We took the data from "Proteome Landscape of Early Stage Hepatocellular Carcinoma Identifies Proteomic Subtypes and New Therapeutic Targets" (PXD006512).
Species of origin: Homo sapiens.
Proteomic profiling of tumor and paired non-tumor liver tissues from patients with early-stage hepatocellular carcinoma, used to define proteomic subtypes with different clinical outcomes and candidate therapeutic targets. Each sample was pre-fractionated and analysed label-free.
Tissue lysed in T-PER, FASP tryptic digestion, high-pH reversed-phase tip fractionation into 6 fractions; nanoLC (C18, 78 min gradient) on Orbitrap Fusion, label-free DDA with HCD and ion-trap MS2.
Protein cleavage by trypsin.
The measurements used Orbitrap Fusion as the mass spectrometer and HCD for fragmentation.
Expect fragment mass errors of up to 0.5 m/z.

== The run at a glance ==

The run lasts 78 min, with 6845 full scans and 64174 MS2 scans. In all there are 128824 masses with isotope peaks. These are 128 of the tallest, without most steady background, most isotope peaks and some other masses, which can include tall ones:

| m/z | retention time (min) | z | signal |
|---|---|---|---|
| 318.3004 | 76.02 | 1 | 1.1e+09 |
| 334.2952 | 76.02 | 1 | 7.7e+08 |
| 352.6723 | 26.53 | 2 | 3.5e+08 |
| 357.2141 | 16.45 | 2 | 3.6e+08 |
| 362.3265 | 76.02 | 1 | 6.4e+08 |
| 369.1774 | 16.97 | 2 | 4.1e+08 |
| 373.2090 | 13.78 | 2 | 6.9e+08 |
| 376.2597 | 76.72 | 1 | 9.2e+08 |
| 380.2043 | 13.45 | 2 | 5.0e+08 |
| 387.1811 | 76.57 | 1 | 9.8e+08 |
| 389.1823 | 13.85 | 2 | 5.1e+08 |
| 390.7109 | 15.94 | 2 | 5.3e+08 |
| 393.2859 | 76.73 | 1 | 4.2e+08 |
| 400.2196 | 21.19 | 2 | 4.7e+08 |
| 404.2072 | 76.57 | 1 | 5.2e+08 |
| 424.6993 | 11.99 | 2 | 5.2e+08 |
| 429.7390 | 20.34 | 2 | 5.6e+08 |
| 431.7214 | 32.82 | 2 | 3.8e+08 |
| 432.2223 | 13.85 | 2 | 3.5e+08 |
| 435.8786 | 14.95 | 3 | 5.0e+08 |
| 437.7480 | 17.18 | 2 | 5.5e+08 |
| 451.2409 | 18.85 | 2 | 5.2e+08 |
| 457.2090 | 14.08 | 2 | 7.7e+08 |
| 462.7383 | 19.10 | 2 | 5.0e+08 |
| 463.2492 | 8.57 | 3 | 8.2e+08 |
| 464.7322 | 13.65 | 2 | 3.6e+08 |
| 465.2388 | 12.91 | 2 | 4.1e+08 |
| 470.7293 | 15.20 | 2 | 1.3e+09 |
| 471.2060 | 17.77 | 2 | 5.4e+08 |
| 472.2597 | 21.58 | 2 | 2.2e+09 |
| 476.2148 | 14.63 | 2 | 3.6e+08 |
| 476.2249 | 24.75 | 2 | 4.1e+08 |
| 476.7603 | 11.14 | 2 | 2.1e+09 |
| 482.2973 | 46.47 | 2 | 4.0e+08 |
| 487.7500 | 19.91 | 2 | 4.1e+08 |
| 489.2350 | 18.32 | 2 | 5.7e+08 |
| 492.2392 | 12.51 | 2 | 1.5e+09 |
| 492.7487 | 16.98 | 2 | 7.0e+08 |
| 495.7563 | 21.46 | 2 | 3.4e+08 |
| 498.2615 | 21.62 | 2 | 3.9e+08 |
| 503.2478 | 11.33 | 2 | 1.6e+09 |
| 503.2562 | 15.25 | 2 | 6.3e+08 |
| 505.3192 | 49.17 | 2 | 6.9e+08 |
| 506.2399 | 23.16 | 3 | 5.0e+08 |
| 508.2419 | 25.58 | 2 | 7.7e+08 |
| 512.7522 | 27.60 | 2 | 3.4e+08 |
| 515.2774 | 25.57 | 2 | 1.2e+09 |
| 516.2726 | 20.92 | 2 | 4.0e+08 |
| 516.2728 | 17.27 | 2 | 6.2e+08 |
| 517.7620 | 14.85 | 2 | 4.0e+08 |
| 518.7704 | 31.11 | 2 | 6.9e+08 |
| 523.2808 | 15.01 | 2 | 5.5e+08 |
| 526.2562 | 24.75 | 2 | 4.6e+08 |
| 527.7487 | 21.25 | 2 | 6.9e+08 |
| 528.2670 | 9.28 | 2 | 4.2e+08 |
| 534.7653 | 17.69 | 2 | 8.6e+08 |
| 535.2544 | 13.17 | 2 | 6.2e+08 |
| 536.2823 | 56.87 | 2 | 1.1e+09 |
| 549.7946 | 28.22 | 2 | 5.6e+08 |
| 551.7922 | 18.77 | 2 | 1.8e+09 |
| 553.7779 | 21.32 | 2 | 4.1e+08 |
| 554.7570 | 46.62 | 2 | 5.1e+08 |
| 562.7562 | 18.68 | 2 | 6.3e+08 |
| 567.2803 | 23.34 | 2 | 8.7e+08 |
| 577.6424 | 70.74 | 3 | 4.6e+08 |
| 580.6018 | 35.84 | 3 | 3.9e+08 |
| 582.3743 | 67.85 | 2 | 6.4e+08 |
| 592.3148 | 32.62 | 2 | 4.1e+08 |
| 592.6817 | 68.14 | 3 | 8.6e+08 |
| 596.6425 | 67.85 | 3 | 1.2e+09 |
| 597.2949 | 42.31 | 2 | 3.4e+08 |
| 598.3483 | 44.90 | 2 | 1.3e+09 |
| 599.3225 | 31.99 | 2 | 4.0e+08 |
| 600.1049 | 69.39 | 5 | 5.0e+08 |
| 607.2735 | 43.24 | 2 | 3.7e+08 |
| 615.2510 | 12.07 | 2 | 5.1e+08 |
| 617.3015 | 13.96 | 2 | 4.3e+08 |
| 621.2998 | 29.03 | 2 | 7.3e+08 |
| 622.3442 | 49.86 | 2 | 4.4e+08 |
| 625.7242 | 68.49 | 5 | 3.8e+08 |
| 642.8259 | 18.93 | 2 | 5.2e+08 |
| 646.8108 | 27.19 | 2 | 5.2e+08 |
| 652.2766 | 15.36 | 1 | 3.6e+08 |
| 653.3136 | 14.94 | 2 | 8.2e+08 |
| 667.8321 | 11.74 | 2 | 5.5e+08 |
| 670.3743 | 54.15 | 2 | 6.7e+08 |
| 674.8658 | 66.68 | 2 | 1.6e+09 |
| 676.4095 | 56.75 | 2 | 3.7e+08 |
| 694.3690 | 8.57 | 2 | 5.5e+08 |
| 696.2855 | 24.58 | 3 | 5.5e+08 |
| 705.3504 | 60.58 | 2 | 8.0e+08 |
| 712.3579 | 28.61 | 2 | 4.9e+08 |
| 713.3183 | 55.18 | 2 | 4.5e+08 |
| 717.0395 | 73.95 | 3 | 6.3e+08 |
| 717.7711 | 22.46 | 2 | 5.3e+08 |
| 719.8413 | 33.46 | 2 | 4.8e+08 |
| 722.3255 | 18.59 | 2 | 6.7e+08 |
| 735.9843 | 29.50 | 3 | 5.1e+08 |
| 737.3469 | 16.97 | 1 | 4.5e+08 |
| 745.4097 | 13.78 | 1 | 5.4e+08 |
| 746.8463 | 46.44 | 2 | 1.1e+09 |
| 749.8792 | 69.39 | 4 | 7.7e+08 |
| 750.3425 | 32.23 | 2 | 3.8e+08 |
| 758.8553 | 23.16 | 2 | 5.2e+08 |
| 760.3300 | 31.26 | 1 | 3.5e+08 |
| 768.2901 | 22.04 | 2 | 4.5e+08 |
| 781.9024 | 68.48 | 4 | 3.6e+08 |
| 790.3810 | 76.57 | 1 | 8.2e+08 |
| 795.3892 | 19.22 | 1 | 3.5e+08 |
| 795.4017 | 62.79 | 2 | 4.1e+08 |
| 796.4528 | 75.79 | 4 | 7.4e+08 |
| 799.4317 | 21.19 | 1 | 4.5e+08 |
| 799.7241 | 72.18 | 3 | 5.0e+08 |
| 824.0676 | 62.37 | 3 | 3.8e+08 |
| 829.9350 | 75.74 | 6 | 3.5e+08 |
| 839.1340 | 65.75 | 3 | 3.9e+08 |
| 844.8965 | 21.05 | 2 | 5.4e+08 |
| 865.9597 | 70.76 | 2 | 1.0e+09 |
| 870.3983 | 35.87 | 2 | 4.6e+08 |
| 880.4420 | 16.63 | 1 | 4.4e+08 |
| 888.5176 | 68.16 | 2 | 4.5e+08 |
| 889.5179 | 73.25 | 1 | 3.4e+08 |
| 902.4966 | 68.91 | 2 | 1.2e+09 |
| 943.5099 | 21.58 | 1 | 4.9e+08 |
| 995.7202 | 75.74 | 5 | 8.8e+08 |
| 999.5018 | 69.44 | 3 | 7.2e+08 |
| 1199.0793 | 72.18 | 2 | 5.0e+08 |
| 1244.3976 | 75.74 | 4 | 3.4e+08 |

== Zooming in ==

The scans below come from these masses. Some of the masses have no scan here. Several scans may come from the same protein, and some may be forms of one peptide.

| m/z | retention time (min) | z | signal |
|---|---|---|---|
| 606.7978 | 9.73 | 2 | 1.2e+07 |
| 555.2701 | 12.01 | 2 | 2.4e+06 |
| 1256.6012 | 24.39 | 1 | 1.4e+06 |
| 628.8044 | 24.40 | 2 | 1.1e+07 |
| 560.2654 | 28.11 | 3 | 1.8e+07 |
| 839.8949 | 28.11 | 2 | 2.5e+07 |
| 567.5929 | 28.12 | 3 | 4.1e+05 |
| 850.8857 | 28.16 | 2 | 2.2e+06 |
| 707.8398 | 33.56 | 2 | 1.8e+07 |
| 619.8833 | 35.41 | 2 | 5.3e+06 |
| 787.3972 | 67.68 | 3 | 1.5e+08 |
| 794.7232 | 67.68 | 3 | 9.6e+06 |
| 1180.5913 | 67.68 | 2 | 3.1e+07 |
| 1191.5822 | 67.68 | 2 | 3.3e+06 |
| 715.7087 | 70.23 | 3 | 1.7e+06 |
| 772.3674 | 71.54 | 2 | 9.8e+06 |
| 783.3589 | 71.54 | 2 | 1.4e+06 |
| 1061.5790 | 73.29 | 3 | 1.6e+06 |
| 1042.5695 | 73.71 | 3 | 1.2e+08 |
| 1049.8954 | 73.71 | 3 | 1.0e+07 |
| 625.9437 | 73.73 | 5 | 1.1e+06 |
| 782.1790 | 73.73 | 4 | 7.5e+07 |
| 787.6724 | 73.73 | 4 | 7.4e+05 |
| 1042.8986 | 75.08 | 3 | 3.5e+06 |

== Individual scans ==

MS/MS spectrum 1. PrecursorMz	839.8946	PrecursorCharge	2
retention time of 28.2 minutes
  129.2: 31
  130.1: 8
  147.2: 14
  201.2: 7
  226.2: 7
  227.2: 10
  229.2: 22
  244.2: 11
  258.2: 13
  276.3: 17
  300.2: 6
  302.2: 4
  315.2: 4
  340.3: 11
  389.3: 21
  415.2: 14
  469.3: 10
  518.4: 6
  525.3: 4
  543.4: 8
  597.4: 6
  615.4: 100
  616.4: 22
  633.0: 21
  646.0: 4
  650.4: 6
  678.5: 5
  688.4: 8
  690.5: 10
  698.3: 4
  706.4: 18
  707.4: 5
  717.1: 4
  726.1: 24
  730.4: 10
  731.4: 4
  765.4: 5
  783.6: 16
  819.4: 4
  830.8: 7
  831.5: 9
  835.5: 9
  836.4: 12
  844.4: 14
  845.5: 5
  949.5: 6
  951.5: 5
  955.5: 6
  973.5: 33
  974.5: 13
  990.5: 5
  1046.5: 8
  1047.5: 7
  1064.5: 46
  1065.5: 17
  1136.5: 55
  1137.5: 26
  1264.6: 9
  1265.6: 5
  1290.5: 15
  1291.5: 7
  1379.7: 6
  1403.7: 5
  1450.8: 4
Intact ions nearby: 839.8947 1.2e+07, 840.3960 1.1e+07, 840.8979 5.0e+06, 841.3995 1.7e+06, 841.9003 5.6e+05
Rank 1: LDADKYENDPELEK, probability 99%
Source protein: Acireductone dioxygenase (ADI1, Q9BV57)
Assignments: 129.2: y1-18; 147.2: y1; 201.2: a2; 229.2: b2; 258.2: y2-18; 276.3: y2; 300.2: b3; 389.3: y3; 415.2: b4; 518.4: y4; 525.3: b5-18; 543.4: b5; 597.4: y5-18; 615.4: y5; 616.4: y5+i; 633.0: y10^2; 646.0: b11^2; 678.5: a6; 688.4: b6-18; 690.5: y11^2; 706.4: b6; 707.4: b6+i; 726.1: y12^2; 730.4: y6; 731.4: y6+i; 783.6: y13^2; 835.5: b7; 844.4: y7; 845.5: y7+i; 949.5: b8; 955.5: y8-18; 973.5: y8; 974.5: y8+i; 1046.5: b9-18; 1064.5: b9; 1065.5: b9+i; 1136.5: y9; 1137.5: y9+i; 1264.6: y10; 1265.6: y10+i; 1290.5: b11; 1291.5: b11+i; 1379.7: y11; 1403.7: b12; 1450.8: y12

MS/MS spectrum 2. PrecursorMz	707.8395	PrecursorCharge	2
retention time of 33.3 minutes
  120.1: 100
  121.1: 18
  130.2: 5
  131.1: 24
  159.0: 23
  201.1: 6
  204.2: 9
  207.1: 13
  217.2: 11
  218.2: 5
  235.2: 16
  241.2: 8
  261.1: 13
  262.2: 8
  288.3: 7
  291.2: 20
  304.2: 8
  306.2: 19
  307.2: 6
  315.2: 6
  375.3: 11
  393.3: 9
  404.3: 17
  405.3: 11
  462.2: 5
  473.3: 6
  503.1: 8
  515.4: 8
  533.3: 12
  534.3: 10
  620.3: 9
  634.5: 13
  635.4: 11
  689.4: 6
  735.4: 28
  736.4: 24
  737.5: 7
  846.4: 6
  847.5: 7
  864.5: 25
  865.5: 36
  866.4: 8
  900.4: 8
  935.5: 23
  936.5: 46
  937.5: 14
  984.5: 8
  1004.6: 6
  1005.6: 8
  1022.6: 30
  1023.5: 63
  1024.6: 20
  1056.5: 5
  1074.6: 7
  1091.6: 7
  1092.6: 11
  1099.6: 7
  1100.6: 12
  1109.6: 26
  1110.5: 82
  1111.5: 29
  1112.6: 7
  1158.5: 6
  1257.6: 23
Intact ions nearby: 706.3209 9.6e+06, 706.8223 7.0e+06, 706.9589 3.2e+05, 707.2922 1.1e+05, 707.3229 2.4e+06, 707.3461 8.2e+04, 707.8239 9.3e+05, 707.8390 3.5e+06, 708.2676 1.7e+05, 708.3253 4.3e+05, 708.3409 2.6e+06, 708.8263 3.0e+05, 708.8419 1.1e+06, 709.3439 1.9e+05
Rank 1: SAFSSAETTELSGK, probability 99%
Source protein: Dehydrogenase/reductase SDR family member 1 (DHRS1, Q96LJ7)
Assignments: 120.1: imm. F; 130.2: y1-17; 131.1: a2; 159.0: b2; 204.2: y2; 288.3: b3-18; 291.2: y3; 306.2: b3; 375.3: b4-18; 393.3: b4; 404.3: y4; 462.2: b5-18; 515.4: y5-18; 533.3: y5 or b6-18; 634.5: y6; 735.4: y7; 846.4: y8-18; 847.5: y8-17; 864.5: y8; 935.5: y9; 1004.6: y10-18; 1005.6: y10-17; 1022.6: y10; 1091.6: y11-18; 1092.6: y11-17; 1109.6: y11

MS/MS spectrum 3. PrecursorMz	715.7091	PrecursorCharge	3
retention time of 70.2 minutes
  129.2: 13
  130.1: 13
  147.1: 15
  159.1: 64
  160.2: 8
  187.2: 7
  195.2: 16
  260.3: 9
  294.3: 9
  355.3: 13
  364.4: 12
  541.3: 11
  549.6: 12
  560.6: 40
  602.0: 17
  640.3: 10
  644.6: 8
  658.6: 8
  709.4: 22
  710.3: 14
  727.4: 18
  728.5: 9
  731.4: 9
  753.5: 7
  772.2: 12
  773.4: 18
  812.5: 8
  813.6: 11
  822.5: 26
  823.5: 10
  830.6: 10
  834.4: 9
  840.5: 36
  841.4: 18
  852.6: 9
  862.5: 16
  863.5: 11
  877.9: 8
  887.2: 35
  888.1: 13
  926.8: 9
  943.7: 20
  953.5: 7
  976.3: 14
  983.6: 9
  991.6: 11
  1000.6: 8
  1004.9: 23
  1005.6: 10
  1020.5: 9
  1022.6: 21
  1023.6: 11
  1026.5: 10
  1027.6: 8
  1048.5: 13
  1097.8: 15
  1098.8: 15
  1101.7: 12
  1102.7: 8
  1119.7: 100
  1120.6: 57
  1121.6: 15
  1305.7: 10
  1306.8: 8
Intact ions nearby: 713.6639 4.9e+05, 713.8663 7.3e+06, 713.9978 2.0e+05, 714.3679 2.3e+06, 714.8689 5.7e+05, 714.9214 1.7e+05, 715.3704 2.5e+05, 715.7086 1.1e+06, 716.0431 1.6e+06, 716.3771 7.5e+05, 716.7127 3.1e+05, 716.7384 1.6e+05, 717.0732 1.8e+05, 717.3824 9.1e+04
Rank 1: unassigned

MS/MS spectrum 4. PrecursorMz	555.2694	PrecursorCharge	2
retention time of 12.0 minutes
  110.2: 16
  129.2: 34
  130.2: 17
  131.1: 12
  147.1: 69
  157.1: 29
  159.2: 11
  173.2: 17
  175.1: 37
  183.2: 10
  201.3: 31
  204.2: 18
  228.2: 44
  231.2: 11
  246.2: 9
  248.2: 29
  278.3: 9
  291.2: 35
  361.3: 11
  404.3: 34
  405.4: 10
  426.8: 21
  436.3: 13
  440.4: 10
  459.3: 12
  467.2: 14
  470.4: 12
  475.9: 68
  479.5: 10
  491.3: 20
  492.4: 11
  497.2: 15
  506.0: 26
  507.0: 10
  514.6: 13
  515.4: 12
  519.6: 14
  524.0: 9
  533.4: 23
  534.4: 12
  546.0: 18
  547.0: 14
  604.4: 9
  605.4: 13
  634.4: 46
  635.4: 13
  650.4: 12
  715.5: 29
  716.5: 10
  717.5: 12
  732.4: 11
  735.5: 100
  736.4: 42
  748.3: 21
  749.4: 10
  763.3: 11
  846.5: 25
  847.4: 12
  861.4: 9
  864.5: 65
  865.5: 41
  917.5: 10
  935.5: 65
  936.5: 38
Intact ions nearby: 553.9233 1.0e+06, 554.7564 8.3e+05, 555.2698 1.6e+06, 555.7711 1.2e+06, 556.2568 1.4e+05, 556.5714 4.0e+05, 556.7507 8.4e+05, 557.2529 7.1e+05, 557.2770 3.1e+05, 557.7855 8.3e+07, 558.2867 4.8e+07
Relative to scan 2, this peptide measures about 305.14 Da lighter. The peaks in common include scan 2's y2, y3, y4, y6, y7, y8 and y9.
Rank 1: SSAETTELSGK, probability 99%
Source protein: Dehydrogenase/reductase SDR family member 1 (DHRS1, Q96LJ7)
Assignments: 129.2: y1-18; 147.1: y1 or a2; 157.1: b2-18; 175.1: b2; 204.2: y2; 228.2: b3-18; 246.2: b3; 291.2: y3; 404.3: y4; 405.4: y4+i; 533.4: y5; 634.4: y6; 635.4: y6+i; 735.5: y7; 736.4: y7+i; 846.5: y8-18; 864.5: y8; 865.5: y8+i; 917.5: y9-18; 935.5: y9; 936.5: y9+i

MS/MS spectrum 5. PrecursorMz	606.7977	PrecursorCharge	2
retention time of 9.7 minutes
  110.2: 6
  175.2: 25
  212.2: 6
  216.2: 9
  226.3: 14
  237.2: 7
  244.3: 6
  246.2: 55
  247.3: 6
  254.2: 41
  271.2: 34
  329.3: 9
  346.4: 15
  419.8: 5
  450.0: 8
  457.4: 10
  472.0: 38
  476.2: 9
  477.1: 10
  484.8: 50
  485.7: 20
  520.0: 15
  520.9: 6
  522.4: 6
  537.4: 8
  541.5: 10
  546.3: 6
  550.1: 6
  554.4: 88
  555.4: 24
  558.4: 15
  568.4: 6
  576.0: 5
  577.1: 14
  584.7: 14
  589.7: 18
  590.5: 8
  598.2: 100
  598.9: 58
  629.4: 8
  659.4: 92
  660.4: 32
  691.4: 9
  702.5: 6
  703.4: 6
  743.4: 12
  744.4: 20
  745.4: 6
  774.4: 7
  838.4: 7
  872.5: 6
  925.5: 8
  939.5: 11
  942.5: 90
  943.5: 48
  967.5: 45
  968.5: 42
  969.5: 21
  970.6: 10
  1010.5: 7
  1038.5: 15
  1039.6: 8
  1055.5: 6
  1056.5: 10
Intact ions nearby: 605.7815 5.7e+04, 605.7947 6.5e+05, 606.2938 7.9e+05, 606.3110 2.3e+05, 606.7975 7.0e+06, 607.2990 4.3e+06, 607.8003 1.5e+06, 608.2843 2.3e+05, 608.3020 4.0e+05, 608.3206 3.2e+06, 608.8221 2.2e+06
Rank 1: NRPADHFEAR, probability 99%
Source protein: Acireductone dioxygenase (ADI1, Q9BV57)
Assignments: 110.2: imm. H; 175.2: y1; 246.2: y2; 254.2: b2-17; 271.2: b2; 346.4: b6^2; 419.8: b7^2; 472.0: y8^2; 520.0: b9^2; 522.4: y4; 537.4: b5-17; 554.4: b5; 555.4: b5+i; 598.2: p-18^2; 659.4: y5; 660.4: y5+i; 691.4: b6; 774.4: y6; 838.4: b7; 925.5: y8-17; 939.5: a8; 942.5: y8; 943.5: y8+i; 967.5: b8; 1010.5: a9; 1038.5: b9; 1039.6: b9+i

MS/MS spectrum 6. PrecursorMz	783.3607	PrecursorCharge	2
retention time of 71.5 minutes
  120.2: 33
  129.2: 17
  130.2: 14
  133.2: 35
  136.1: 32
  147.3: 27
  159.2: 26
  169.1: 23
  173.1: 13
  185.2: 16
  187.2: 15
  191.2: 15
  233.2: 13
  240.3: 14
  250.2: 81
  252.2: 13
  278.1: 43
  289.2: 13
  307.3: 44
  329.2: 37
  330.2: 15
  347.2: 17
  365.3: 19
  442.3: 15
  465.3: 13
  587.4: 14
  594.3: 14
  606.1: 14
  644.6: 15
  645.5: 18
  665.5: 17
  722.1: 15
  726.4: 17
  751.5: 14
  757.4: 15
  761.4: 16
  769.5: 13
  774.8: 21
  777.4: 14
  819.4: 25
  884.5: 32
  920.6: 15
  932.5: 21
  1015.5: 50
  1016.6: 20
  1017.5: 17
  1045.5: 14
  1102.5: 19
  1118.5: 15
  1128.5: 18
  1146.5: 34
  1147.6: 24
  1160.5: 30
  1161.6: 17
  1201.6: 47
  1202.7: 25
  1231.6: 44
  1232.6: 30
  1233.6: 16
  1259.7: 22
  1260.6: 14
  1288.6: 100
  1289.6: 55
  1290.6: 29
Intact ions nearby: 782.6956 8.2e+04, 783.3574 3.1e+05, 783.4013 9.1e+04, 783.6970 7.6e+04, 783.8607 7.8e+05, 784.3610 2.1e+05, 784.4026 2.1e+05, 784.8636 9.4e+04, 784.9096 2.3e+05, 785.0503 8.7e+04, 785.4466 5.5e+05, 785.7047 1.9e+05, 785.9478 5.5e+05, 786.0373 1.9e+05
Rank 1: NYSWMDIITIC[Carbamidomethyl]K + a sodium ion in place of a proton (+21.982 Da) (site open), probability 90%
Source protein: Acireductone dioxygenase (ADI1, Q9BV57)
Assignments: 129.2: y1-18; 136.1: imm. Y; 147.3: y1; 159.2: imm. W; 250.2: a2; 278.1: b2; 289.2: y2-18; 307.3: y2; 347.2: b3-18; 365.3: b3 or y6-18^2; 726.4: y11^2; 819.4: b6; 884.5: y7; 932.5: b7; 1015.5: y8; 1016.6: y8+i; 1045.5: b8; 1118.5: a9; 1128.5: b9-18; 1146.5: b9; 1147.6: b9+i; 1201.6: y9; 1202.7: y9+i; 1259.7: b10; 1260.6: b10+i; 1288.6: y10; 1289.6: y10+i

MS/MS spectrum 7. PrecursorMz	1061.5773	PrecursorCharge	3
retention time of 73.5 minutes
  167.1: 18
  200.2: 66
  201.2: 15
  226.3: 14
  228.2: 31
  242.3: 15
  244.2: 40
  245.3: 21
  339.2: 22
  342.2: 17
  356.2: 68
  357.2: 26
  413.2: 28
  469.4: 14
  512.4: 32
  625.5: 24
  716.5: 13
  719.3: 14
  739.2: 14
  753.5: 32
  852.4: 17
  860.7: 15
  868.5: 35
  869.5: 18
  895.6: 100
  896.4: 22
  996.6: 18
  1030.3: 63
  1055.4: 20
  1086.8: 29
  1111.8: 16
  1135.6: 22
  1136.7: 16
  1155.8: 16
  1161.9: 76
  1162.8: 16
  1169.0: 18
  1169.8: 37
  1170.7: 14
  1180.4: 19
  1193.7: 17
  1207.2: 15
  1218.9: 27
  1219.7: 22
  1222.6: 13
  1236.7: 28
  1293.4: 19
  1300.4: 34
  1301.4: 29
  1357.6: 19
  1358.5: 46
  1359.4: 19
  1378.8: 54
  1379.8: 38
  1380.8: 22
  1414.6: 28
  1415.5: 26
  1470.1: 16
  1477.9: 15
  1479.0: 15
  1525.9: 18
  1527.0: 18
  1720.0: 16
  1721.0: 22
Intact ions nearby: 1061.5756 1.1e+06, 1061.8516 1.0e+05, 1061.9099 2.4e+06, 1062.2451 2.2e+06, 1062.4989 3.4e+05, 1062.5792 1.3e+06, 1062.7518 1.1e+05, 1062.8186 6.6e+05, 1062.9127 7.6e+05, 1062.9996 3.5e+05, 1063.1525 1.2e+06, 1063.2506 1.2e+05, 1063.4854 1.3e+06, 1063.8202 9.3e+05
Rank 1: NLQLDYVDLYLIH[Carbamidomethyl]FPVSVKPGEEVIPK, probability 75%
Source protein: Aldo-keto reductase family 1 member C1 (AKR1C1, Q04828) (or a close relative), if the peptide is right
Assignments: 200.2: a2; 226.3: y2-18 or b4-18^2; 228.2: b2; 244.2: y2; 339.2: b3-17 or y3-18; 356.2: b3; 357.2: y3; 469.4: b4; 753.5: y7-18; 860.7: y15^2; 868.5: y8; 869.5: y8+i; 996.6: y9; 1055.4: y18^2; 1111.8: y19^2; 1169.0: y20^2; 1218.9: y21^2; 1300.4: y22^2; 1357.6: y23^2; 1378.8: y13; 1379.8: y13+i; 1414.6: y24^2; 1525.9: y14; 1527.0: y14+i; 1720.0: y15

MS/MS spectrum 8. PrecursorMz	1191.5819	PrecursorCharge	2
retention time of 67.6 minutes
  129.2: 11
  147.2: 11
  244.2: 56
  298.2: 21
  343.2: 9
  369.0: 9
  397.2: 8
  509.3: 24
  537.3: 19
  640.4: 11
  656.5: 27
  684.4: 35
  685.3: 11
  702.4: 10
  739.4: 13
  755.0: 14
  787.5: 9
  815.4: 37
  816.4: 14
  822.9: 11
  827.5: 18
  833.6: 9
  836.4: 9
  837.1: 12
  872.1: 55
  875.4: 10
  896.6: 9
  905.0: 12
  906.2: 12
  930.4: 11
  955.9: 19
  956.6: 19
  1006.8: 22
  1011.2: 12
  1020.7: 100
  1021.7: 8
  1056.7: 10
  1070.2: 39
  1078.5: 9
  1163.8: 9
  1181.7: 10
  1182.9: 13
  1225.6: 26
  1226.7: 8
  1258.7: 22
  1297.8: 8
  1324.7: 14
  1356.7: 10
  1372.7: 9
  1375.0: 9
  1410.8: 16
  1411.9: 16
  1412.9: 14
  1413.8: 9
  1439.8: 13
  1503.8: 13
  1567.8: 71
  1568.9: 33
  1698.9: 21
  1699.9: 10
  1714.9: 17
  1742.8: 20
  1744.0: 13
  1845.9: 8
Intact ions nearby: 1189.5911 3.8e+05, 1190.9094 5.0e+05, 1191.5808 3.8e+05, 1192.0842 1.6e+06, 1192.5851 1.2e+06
Rank 1: no reliable match

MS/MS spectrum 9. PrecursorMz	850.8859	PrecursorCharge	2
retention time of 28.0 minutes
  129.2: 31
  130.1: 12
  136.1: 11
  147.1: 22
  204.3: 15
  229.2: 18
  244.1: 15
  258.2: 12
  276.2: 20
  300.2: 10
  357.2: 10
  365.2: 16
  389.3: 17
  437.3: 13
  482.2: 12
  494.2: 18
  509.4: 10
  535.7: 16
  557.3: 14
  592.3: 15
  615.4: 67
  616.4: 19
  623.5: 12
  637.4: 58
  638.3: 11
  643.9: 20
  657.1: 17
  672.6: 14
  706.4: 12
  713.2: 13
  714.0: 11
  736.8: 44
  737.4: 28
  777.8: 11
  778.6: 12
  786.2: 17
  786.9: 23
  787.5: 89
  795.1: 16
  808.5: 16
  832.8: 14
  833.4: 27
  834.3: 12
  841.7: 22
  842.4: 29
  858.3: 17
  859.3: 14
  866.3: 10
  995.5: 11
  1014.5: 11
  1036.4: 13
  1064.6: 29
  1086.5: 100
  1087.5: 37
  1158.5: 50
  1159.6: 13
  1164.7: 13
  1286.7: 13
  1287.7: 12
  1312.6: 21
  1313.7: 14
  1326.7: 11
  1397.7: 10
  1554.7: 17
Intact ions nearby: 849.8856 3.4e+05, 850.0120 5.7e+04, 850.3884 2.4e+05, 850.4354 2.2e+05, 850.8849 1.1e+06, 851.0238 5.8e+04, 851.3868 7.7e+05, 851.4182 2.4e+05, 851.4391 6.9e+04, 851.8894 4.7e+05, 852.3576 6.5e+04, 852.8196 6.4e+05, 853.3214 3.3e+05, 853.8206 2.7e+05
Relative to scan 1, the neutral mass is about 21.98 Da heavier. The peaks in common include that scan's b2, b3, b6, y1, y2, y3 and y5. Moved by the same mass: scan 1's b9 to 1086.5, b11 to 1312.6, y7 to 866.3, y8 to 995.5, y9 to 1158.5.
Rank 1: LDADKYENDPELEK and a sodium ion in place of a proton (+21.982 Da), position not fixed by the fragments, probability 90%
Source protein: Acireductone dioxygenase (ADI1, Q9BV57)
Assignments: 129.2: y1-18; 136.1: imm. Y; 147.1: y1; 229.2: b2; 258.2: y2-18; 276.2: y2; 300.2: b3; 389.3: y3; 592.3: b10^2; 615.4: y5; 616.4: y5+i; 643.9: y10^2; 706.4: b6; 736.8: y12^2; 841.7: p-18^2; 866.3: y7; 995.5: y8; 1086.5: b9; 1087.5: b9+i; 1158.5: y9; 1159.6: y9+i; 1286.7: y10; 1287.7: y10+i; 1312.6: b11; 1313.7: b11+i; 1554.7: b13

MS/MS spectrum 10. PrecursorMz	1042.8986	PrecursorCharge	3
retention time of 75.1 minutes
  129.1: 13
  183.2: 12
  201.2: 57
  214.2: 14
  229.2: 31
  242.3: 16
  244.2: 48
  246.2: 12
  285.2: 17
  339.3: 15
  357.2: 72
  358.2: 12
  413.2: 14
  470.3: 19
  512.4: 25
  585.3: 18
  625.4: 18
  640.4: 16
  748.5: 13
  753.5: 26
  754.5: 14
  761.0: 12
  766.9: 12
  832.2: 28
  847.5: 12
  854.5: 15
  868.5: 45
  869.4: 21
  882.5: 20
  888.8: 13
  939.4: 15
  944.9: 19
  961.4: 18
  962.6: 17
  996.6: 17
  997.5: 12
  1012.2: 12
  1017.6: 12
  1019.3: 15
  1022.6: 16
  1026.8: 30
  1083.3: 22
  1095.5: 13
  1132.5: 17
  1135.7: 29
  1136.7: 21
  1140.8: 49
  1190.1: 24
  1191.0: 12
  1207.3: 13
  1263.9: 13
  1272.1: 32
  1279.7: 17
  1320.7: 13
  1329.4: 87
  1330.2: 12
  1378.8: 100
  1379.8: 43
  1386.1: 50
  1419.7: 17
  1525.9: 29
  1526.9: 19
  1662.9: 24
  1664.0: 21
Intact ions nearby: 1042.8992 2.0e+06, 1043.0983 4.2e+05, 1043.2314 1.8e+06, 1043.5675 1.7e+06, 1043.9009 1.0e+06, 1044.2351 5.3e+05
Rank 1: N[Deamidated]LQLDYVDLYLIHFPVSVKPGEEVIPK, probability 90%
Source protein: Aldo-keto reductase family 1 member C1 (AKR1C1, Q04828) (or a close relative)
Assignments: 129.1: y1-18; 201.2: a2; 229.2: b2; 244.2: y2; 339.3: y3-18 or b3-18; 357.2: b3 or y3; 470.3: b4; 585.3: b5 or y5; 748.5: b6; 761.0: y20^3; 832.2: y15^2; 847.5: b7; 868.5: y8; 869.4: y8+i; 888.8: y16^2; 944.9: y17^2; 996.6: y9; 997.5: y9+i; 1017.6: y18-18^2; 1026.8: y18^2; 1083.3: y19^2; 1095.5: y10; 1140.8: y20^2; 1190.1: y21^2; 1207.3: b21^2; 1272.1: y22^2 or b22^2; 1329.4: y23^2; 1378.8: y13; 1379.8: y13+i; 1386.1: y24^2 or b24^2; 1525.9: y14; 1526.9: y14+i; 1662.9: y15; 1664.0: y15+i

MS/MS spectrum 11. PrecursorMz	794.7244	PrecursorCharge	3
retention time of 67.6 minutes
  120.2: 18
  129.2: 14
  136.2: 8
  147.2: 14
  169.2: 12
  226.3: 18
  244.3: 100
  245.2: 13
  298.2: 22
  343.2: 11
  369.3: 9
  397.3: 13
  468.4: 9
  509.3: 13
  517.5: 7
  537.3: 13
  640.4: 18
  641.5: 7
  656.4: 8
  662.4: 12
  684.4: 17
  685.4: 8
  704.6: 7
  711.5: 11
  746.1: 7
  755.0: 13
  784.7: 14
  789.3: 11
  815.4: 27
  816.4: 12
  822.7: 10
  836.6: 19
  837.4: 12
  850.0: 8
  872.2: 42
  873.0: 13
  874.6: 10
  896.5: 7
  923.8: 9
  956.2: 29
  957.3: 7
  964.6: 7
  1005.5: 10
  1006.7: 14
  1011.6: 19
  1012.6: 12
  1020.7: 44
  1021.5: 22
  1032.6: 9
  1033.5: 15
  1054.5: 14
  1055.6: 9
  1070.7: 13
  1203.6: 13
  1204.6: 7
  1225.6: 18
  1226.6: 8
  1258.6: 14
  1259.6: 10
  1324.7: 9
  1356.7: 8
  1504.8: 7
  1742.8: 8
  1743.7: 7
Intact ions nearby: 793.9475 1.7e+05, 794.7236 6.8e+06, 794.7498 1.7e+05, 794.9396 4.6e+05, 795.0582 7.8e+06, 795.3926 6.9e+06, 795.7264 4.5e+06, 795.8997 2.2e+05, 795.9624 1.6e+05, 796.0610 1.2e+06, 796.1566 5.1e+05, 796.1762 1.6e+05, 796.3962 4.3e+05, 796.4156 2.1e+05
Rank 1: no confident match

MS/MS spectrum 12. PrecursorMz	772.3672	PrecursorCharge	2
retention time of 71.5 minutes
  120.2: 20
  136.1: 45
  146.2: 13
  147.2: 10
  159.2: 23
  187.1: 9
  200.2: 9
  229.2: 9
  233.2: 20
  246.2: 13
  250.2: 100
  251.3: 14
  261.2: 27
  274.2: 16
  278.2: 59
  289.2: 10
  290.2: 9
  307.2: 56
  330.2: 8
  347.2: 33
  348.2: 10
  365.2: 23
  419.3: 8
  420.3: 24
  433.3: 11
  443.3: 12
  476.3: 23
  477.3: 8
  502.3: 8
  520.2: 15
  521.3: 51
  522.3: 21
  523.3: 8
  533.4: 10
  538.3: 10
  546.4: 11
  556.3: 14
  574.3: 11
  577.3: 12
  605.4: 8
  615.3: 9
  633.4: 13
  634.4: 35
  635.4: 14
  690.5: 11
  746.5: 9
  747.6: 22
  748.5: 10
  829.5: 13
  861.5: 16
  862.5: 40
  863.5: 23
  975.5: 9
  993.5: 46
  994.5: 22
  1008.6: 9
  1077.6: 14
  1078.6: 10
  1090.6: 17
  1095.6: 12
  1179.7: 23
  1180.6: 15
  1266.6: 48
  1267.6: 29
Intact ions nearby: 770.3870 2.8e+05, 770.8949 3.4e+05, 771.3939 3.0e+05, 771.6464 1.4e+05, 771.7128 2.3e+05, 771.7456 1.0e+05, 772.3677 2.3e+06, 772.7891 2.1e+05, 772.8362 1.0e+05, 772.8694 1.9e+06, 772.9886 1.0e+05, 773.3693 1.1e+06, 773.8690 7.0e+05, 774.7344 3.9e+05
Relative to scan 6, the neutral mass is about 21.99 Da lighter. The peaks in common include that scan's b2, y1 and y2. Shifted by that mass: scan 6's y7 to 862.5, y8 to 993.5, y9 to 1179.7, y10 to 1266.6.
Rank 1: NYSWMDIITIC[Carbamidomethyl]K, probability 99%
Source protein: Acireductone dioxygenase (ADI1, Q9BV57)
Assignments: 136.1: imm. Y; 147.2: y1; 159.2: imm. W; 250.2: a2; 261.2: b2-17; 278.2: b2; 289.2: y2-18; 307.2: y2; 347.2: b3-18; 365.2: b3; 420.3: y3; 521.3: y4; 522.3: y4+i; 533.4: b4-18; 634.4: y5; 635.4: y5+i; 747.6: y6; 748.5: y6+i; 862.5: y7; 863.5: y7+i; 975.5: y8-18; 993.5: y8; 994.5: y8+i; 1179.7: y9; 1180.6: y9+i; 1266.6: y10; 1267.6: y10+i

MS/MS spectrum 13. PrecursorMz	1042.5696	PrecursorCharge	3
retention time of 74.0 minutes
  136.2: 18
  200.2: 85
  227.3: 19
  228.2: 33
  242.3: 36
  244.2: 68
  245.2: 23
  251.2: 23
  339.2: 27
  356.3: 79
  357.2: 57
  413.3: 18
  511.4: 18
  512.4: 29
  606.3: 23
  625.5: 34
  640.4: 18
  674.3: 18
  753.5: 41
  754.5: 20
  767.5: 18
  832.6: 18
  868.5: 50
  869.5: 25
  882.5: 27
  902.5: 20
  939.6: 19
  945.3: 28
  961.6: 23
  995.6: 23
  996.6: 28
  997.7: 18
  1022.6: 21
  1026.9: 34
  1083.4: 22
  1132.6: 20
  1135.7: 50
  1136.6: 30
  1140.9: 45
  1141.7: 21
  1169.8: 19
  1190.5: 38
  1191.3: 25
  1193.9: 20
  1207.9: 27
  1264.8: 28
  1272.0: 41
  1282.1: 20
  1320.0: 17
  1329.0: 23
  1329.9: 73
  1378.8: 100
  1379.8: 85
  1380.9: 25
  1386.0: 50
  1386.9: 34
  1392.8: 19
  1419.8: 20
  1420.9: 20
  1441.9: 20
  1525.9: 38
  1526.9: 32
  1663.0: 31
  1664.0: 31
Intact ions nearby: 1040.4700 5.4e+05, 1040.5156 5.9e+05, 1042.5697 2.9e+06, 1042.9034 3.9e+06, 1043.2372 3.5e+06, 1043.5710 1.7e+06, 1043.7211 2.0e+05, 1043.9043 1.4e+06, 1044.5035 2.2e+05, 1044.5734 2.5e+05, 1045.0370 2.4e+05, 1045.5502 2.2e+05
Relative to scan 10, this peptide measures about 0.99 Da lighter. Shared peaks include that scan's y13, y14, y15, y17^2, y18^2, y19^2, y20^2 and y21^2.
Rank 1: NLQLDYVDLYLIHFPVSVKPGEEVIPK, probability 99%
Source protein: Aldo-keto reductase family 1 member C1 (AKR1C1, Q04828) (or a close relative)
Assignments: 136.2: imm. Y; 200.2: a2; 228.2: b2; 244.2: y2; 339.2: b3-17 or y3-18; 356.3: b3; 753.5: b19^3 or y7-18; 868.5: y8; 869.5: y8+i; 945.3: y17^2; 996.6: y9; 997.7: y9+i; 1026.9: y18^2; 1083.4: y19^2; 1140.9: y20^2; 1190.5: y21^2; 1264.8: y12-17; 1272.0: y22^2; 1378.8: y13; 1379.8: y13+i; 1386.0: y24^2; 1441.9: b25^2; 1525.9: y14; 1526.9: y14+i; 1663.0: y15; 1664.0: y15+i

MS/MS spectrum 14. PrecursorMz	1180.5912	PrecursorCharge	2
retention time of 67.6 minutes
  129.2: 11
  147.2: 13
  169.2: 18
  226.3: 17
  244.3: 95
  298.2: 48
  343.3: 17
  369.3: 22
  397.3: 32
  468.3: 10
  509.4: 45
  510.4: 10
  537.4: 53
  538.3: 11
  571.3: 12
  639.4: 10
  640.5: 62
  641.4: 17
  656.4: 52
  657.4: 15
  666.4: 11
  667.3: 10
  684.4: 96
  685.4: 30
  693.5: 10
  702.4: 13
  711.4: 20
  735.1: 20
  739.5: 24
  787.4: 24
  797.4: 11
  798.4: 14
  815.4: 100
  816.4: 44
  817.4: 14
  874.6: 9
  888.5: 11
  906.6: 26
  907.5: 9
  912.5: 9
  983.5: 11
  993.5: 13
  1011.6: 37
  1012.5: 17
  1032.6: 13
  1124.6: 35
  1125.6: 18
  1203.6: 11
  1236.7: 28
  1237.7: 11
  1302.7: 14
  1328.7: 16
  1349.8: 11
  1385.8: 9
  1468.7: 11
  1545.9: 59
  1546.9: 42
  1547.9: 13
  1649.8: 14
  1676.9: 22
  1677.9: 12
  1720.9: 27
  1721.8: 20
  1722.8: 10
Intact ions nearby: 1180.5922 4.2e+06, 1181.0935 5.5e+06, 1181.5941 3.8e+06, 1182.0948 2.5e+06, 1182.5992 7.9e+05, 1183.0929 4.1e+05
Rank 1: LNDGHFMPVLGFGTYAPAEVPK, probability 99%
Source protein: Aldo-keto reductase family 1 member C1 (AKR1C1, Q04828) (or a close relative)
Assignments: 129.2: y1-18; 147.2: y1; 226.3: y2-18; 244.3: y2; 343.3: y3 or b3; 509.4: a5; 537.4: b5; 538.3: b5+i; 640.5: y6; 641.4: y6+i; 656.4: a6; 666.4: b6-18; 684.4: b6; 685.4: b6+i; 693.5: b13^2 or y7-18; 711.4: y7; 787.4: a7; 797.4: b7-18; 798.4: b7-17; 815.4: b7; 816.4: b7+i; 874.6: y8; 912.5: b8; 983.5: a9; 993.5: b9-18; 1011.6: b9; 1012.5: b9+i; 1032.6: y10; 1124.6: b10; 1125.6: b10+i; 1236.7: y12; 1237.7: y12+i; 1328.7: b12; 1349.8: y13; 1385.8: b13; 1468.7: b14-18; 1545.9: y15; 1546.9: y15+i; 1649.8: b15; 1676.9: y16; 1677.9: y16+i; 1720.9: b16; 1721.8: b16+i

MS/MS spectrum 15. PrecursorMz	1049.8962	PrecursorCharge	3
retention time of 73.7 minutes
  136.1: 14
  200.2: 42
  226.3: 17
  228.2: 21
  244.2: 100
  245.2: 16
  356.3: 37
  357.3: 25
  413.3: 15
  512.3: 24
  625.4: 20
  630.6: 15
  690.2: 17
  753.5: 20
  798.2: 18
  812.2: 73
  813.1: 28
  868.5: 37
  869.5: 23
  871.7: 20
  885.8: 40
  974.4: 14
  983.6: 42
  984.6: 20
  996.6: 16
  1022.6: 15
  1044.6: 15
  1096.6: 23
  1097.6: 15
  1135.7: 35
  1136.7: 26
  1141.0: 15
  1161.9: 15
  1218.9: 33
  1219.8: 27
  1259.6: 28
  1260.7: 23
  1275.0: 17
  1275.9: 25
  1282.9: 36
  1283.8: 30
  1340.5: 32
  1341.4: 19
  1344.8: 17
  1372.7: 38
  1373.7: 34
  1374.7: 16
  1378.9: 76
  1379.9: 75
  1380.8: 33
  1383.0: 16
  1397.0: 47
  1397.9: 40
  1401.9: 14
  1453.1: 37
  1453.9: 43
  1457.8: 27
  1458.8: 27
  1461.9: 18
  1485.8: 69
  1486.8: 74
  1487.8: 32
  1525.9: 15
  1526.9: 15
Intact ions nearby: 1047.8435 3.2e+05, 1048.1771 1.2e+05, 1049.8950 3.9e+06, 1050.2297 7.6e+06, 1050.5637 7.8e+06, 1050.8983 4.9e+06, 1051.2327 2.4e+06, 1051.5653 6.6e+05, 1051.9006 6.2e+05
Relative to scan 13, this peptide measures about 21.98 Da heavier. Recurring here: that scan's b2, b3, y2, y9, y13 and y14. Shifted by that mass, divided by the ion's charge: that scan's b25^2 to 1453.1, y24^2 to 1397.0.
Rank 1: NLQLDYVDLYLIHFPVSVKPGEEVIPK and a sodium ion in place of a proton (+21.982 Da), position not fixed by the fragments, probability 90%
Source protein: Aldo-keto reductase family 1 member C1 (AKR1C1, Q04828) (or a close relative)
Assignments: 136.1: imm. Y; 200.2: a2; 226.3: y2-18 or b4-18^2; 228.2: b2; 244.2: y2; 356.3: b3; 357.3: y3; 630.6: y17^3 or b10^2; 690.2: y13^2; 753.5: y7-18; 812.2: b13^2 or b21^3; 868.5: y8 or b7; 885.8: b14^2; 974.4: y25^3 or b16-18^2; 983.6: b16^2; 996.6: y9; 1096.6: b9; 1097.6: b9+i; 1141.0: y20^2 or b19^2; 1259.6: b10; 1260.7: b10+i; 1340.5: y23^2; 1344.8: a11; 1372.7: b11; 1373.7: b11+i; 1378.9: y13; 1379.9: y13+i; 1397.0: y24^2; 1453.1: b25^2; 1457.8: a12; 1485.8: b12; 1486.8: b12+i; 1525.9: y14; 1526.9: y14+i

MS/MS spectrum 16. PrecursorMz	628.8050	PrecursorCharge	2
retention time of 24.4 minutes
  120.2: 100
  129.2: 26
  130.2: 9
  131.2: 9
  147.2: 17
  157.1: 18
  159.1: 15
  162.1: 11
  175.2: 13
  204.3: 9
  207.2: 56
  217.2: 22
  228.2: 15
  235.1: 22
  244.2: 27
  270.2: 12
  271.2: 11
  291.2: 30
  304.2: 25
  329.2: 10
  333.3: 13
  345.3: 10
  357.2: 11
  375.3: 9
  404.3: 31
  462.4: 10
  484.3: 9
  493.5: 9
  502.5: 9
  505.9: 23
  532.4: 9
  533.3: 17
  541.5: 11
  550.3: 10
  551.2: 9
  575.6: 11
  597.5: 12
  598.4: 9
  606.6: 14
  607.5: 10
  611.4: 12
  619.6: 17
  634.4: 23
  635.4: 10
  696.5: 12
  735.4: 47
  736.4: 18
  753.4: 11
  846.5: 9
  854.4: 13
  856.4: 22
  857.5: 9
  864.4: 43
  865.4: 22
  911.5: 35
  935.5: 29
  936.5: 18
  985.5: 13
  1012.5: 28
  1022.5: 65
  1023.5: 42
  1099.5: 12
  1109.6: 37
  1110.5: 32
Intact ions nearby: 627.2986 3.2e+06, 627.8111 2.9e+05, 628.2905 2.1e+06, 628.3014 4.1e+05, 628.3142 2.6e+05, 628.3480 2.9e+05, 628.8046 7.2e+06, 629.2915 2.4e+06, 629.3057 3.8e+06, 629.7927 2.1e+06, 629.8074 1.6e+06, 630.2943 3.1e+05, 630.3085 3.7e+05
Against scan 4, this peptide measures about 147.07 Da heavier. The peaks in common include that scan's y2, y3, y4, y5, y6, y7, y8 and y9.
Rank 1: FSSAETTELSGK, probability 99%
Source protein: Dehydrogenase/reductase SDR family member 1 (DHRS1, Q96LJ7)
Assignments: 129.2: y1-18; 147.2: y1; 204.3: y2; 207.2: a2; 217.2: b2-18; 235.1: b2; 291.2: y3; 304.2: b3-18; 375.3: b4-18; 404.3: y4; 533.3: y5; 634.4: y6; 635.4: y6+i; 735.4: y7; 736.4: y7+i; 846.5: y8-18; 864.4: y8; 865.4: y8+i; 935.5: y9; 936.5: y9+i; 1022.5: y10; 1023.5: y10+i; 1109.6: y11

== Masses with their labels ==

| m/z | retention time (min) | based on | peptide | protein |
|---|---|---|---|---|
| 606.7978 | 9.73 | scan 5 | NRPADHFEAR | ADI1 |
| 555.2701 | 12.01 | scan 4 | SSAETTELSGK | DHRS1 |
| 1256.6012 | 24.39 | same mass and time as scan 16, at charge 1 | FSSAETTELSGK | DHRS1 |
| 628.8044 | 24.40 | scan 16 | FSSAETTELSGK | DHRS1 |
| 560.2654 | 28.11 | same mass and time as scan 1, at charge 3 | LDADKYENDPELEK | ADI1 |
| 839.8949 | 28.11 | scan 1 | LDADKYENDPELEK | ADI1 |
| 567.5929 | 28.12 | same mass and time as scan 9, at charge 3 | LDADKYENDPELEK plus a sodium ion in place of a proton (+21.982 Da), site not determined | ADI1 |
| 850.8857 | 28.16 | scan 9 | LDADKYENDPELEK and a sodium ion in place of a proton (+21.982 Da), position not fixed by the fragments | ADI1 |
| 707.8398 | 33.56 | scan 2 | SAFSSAETTELSGK | DHRS1 |
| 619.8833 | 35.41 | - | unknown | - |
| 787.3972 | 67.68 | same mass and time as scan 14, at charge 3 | LNDGHFMPVLGFGTYAPAEVPK | AKR1C1 (or a close relative) |
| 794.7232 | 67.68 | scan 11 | unknown | - |
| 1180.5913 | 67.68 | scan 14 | LNDGHFMPVLGFGTYAPAEVPK | AKR1C1 (or a close relative) |
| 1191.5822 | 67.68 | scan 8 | unknown | - |
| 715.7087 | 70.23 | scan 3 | unknown | - |
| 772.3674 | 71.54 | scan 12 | NYSWMDIITIC[Carbamidomethyl]K | ADI1 |
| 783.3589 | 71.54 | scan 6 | NYSWMDIITIC[Carbamidomethyl]K + a sodium ion in place of a proton (+21.982 Da) (site open) | ADI1 |
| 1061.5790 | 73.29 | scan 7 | NLQLDYVDLYLIH[Carbamidomethyl]FPVSVKPGEEVIPK (uncertain) | AKR1C1 (or a close relative), if the peptide is right |
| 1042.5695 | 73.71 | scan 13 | NLQLDYVDLYLIHFPVSVKPGEEVIPK | AKR1C1 (or a close relative) |
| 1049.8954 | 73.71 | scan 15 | NLQLDYVDLYLIHFPVSVKPGEEVIPK + a sodium ion in place of a proton (+21.982 Da) (site open) | AKR1C1 (or a close relative) |
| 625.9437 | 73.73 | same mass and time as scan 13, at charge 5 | NLQLDYVDLYLIHFPVSVKPGEEVIPK | AKR1C1 (or a close relative) |
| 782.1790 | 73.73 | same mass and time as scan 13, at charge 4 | NLQLDYVDLYLIHFPVSVKPGEEVIPK | AKR1C1 (or a close relative) |
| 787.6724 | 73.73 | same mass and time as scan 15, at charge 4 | NLQLDYVDLYLIHFPVSVKPGEEVIPK, carrying a sodium ion in place of a proton (+21.982 Da) at an undetermined site | AKR1C1 (or a close relative) |
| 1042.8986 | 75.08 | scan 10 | N[Deamidated]LQLDYVDLYLIHFPVSVKPGEEVIPK | AKR1C1 (or a close relative) |

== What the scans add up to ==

- Scans 1, 5, 6, 9 and 12: 3 peptides of Acireductone dioxygenase (ADI1, Q9BV57). These scans cover residues 41-54, 60-71 and 159-168 of its 179 residues.
- Scans 2, 4 and 16: 3 peptides of Dehydrogenase/reductase SDR family member 1 (DHRS1, Q96LJ7). These scans cover residues 221-234 of its 313 residues.
- Scans 10, 13, 14 and 15: 2 peptides of Aldo-keto reductase family 1 member C1 (AKR1C1, Q04828). These scans cover residues 10-31 and 105-131 of its 323 residues. Each could also come from a close relative. Scan 7 may belong here too.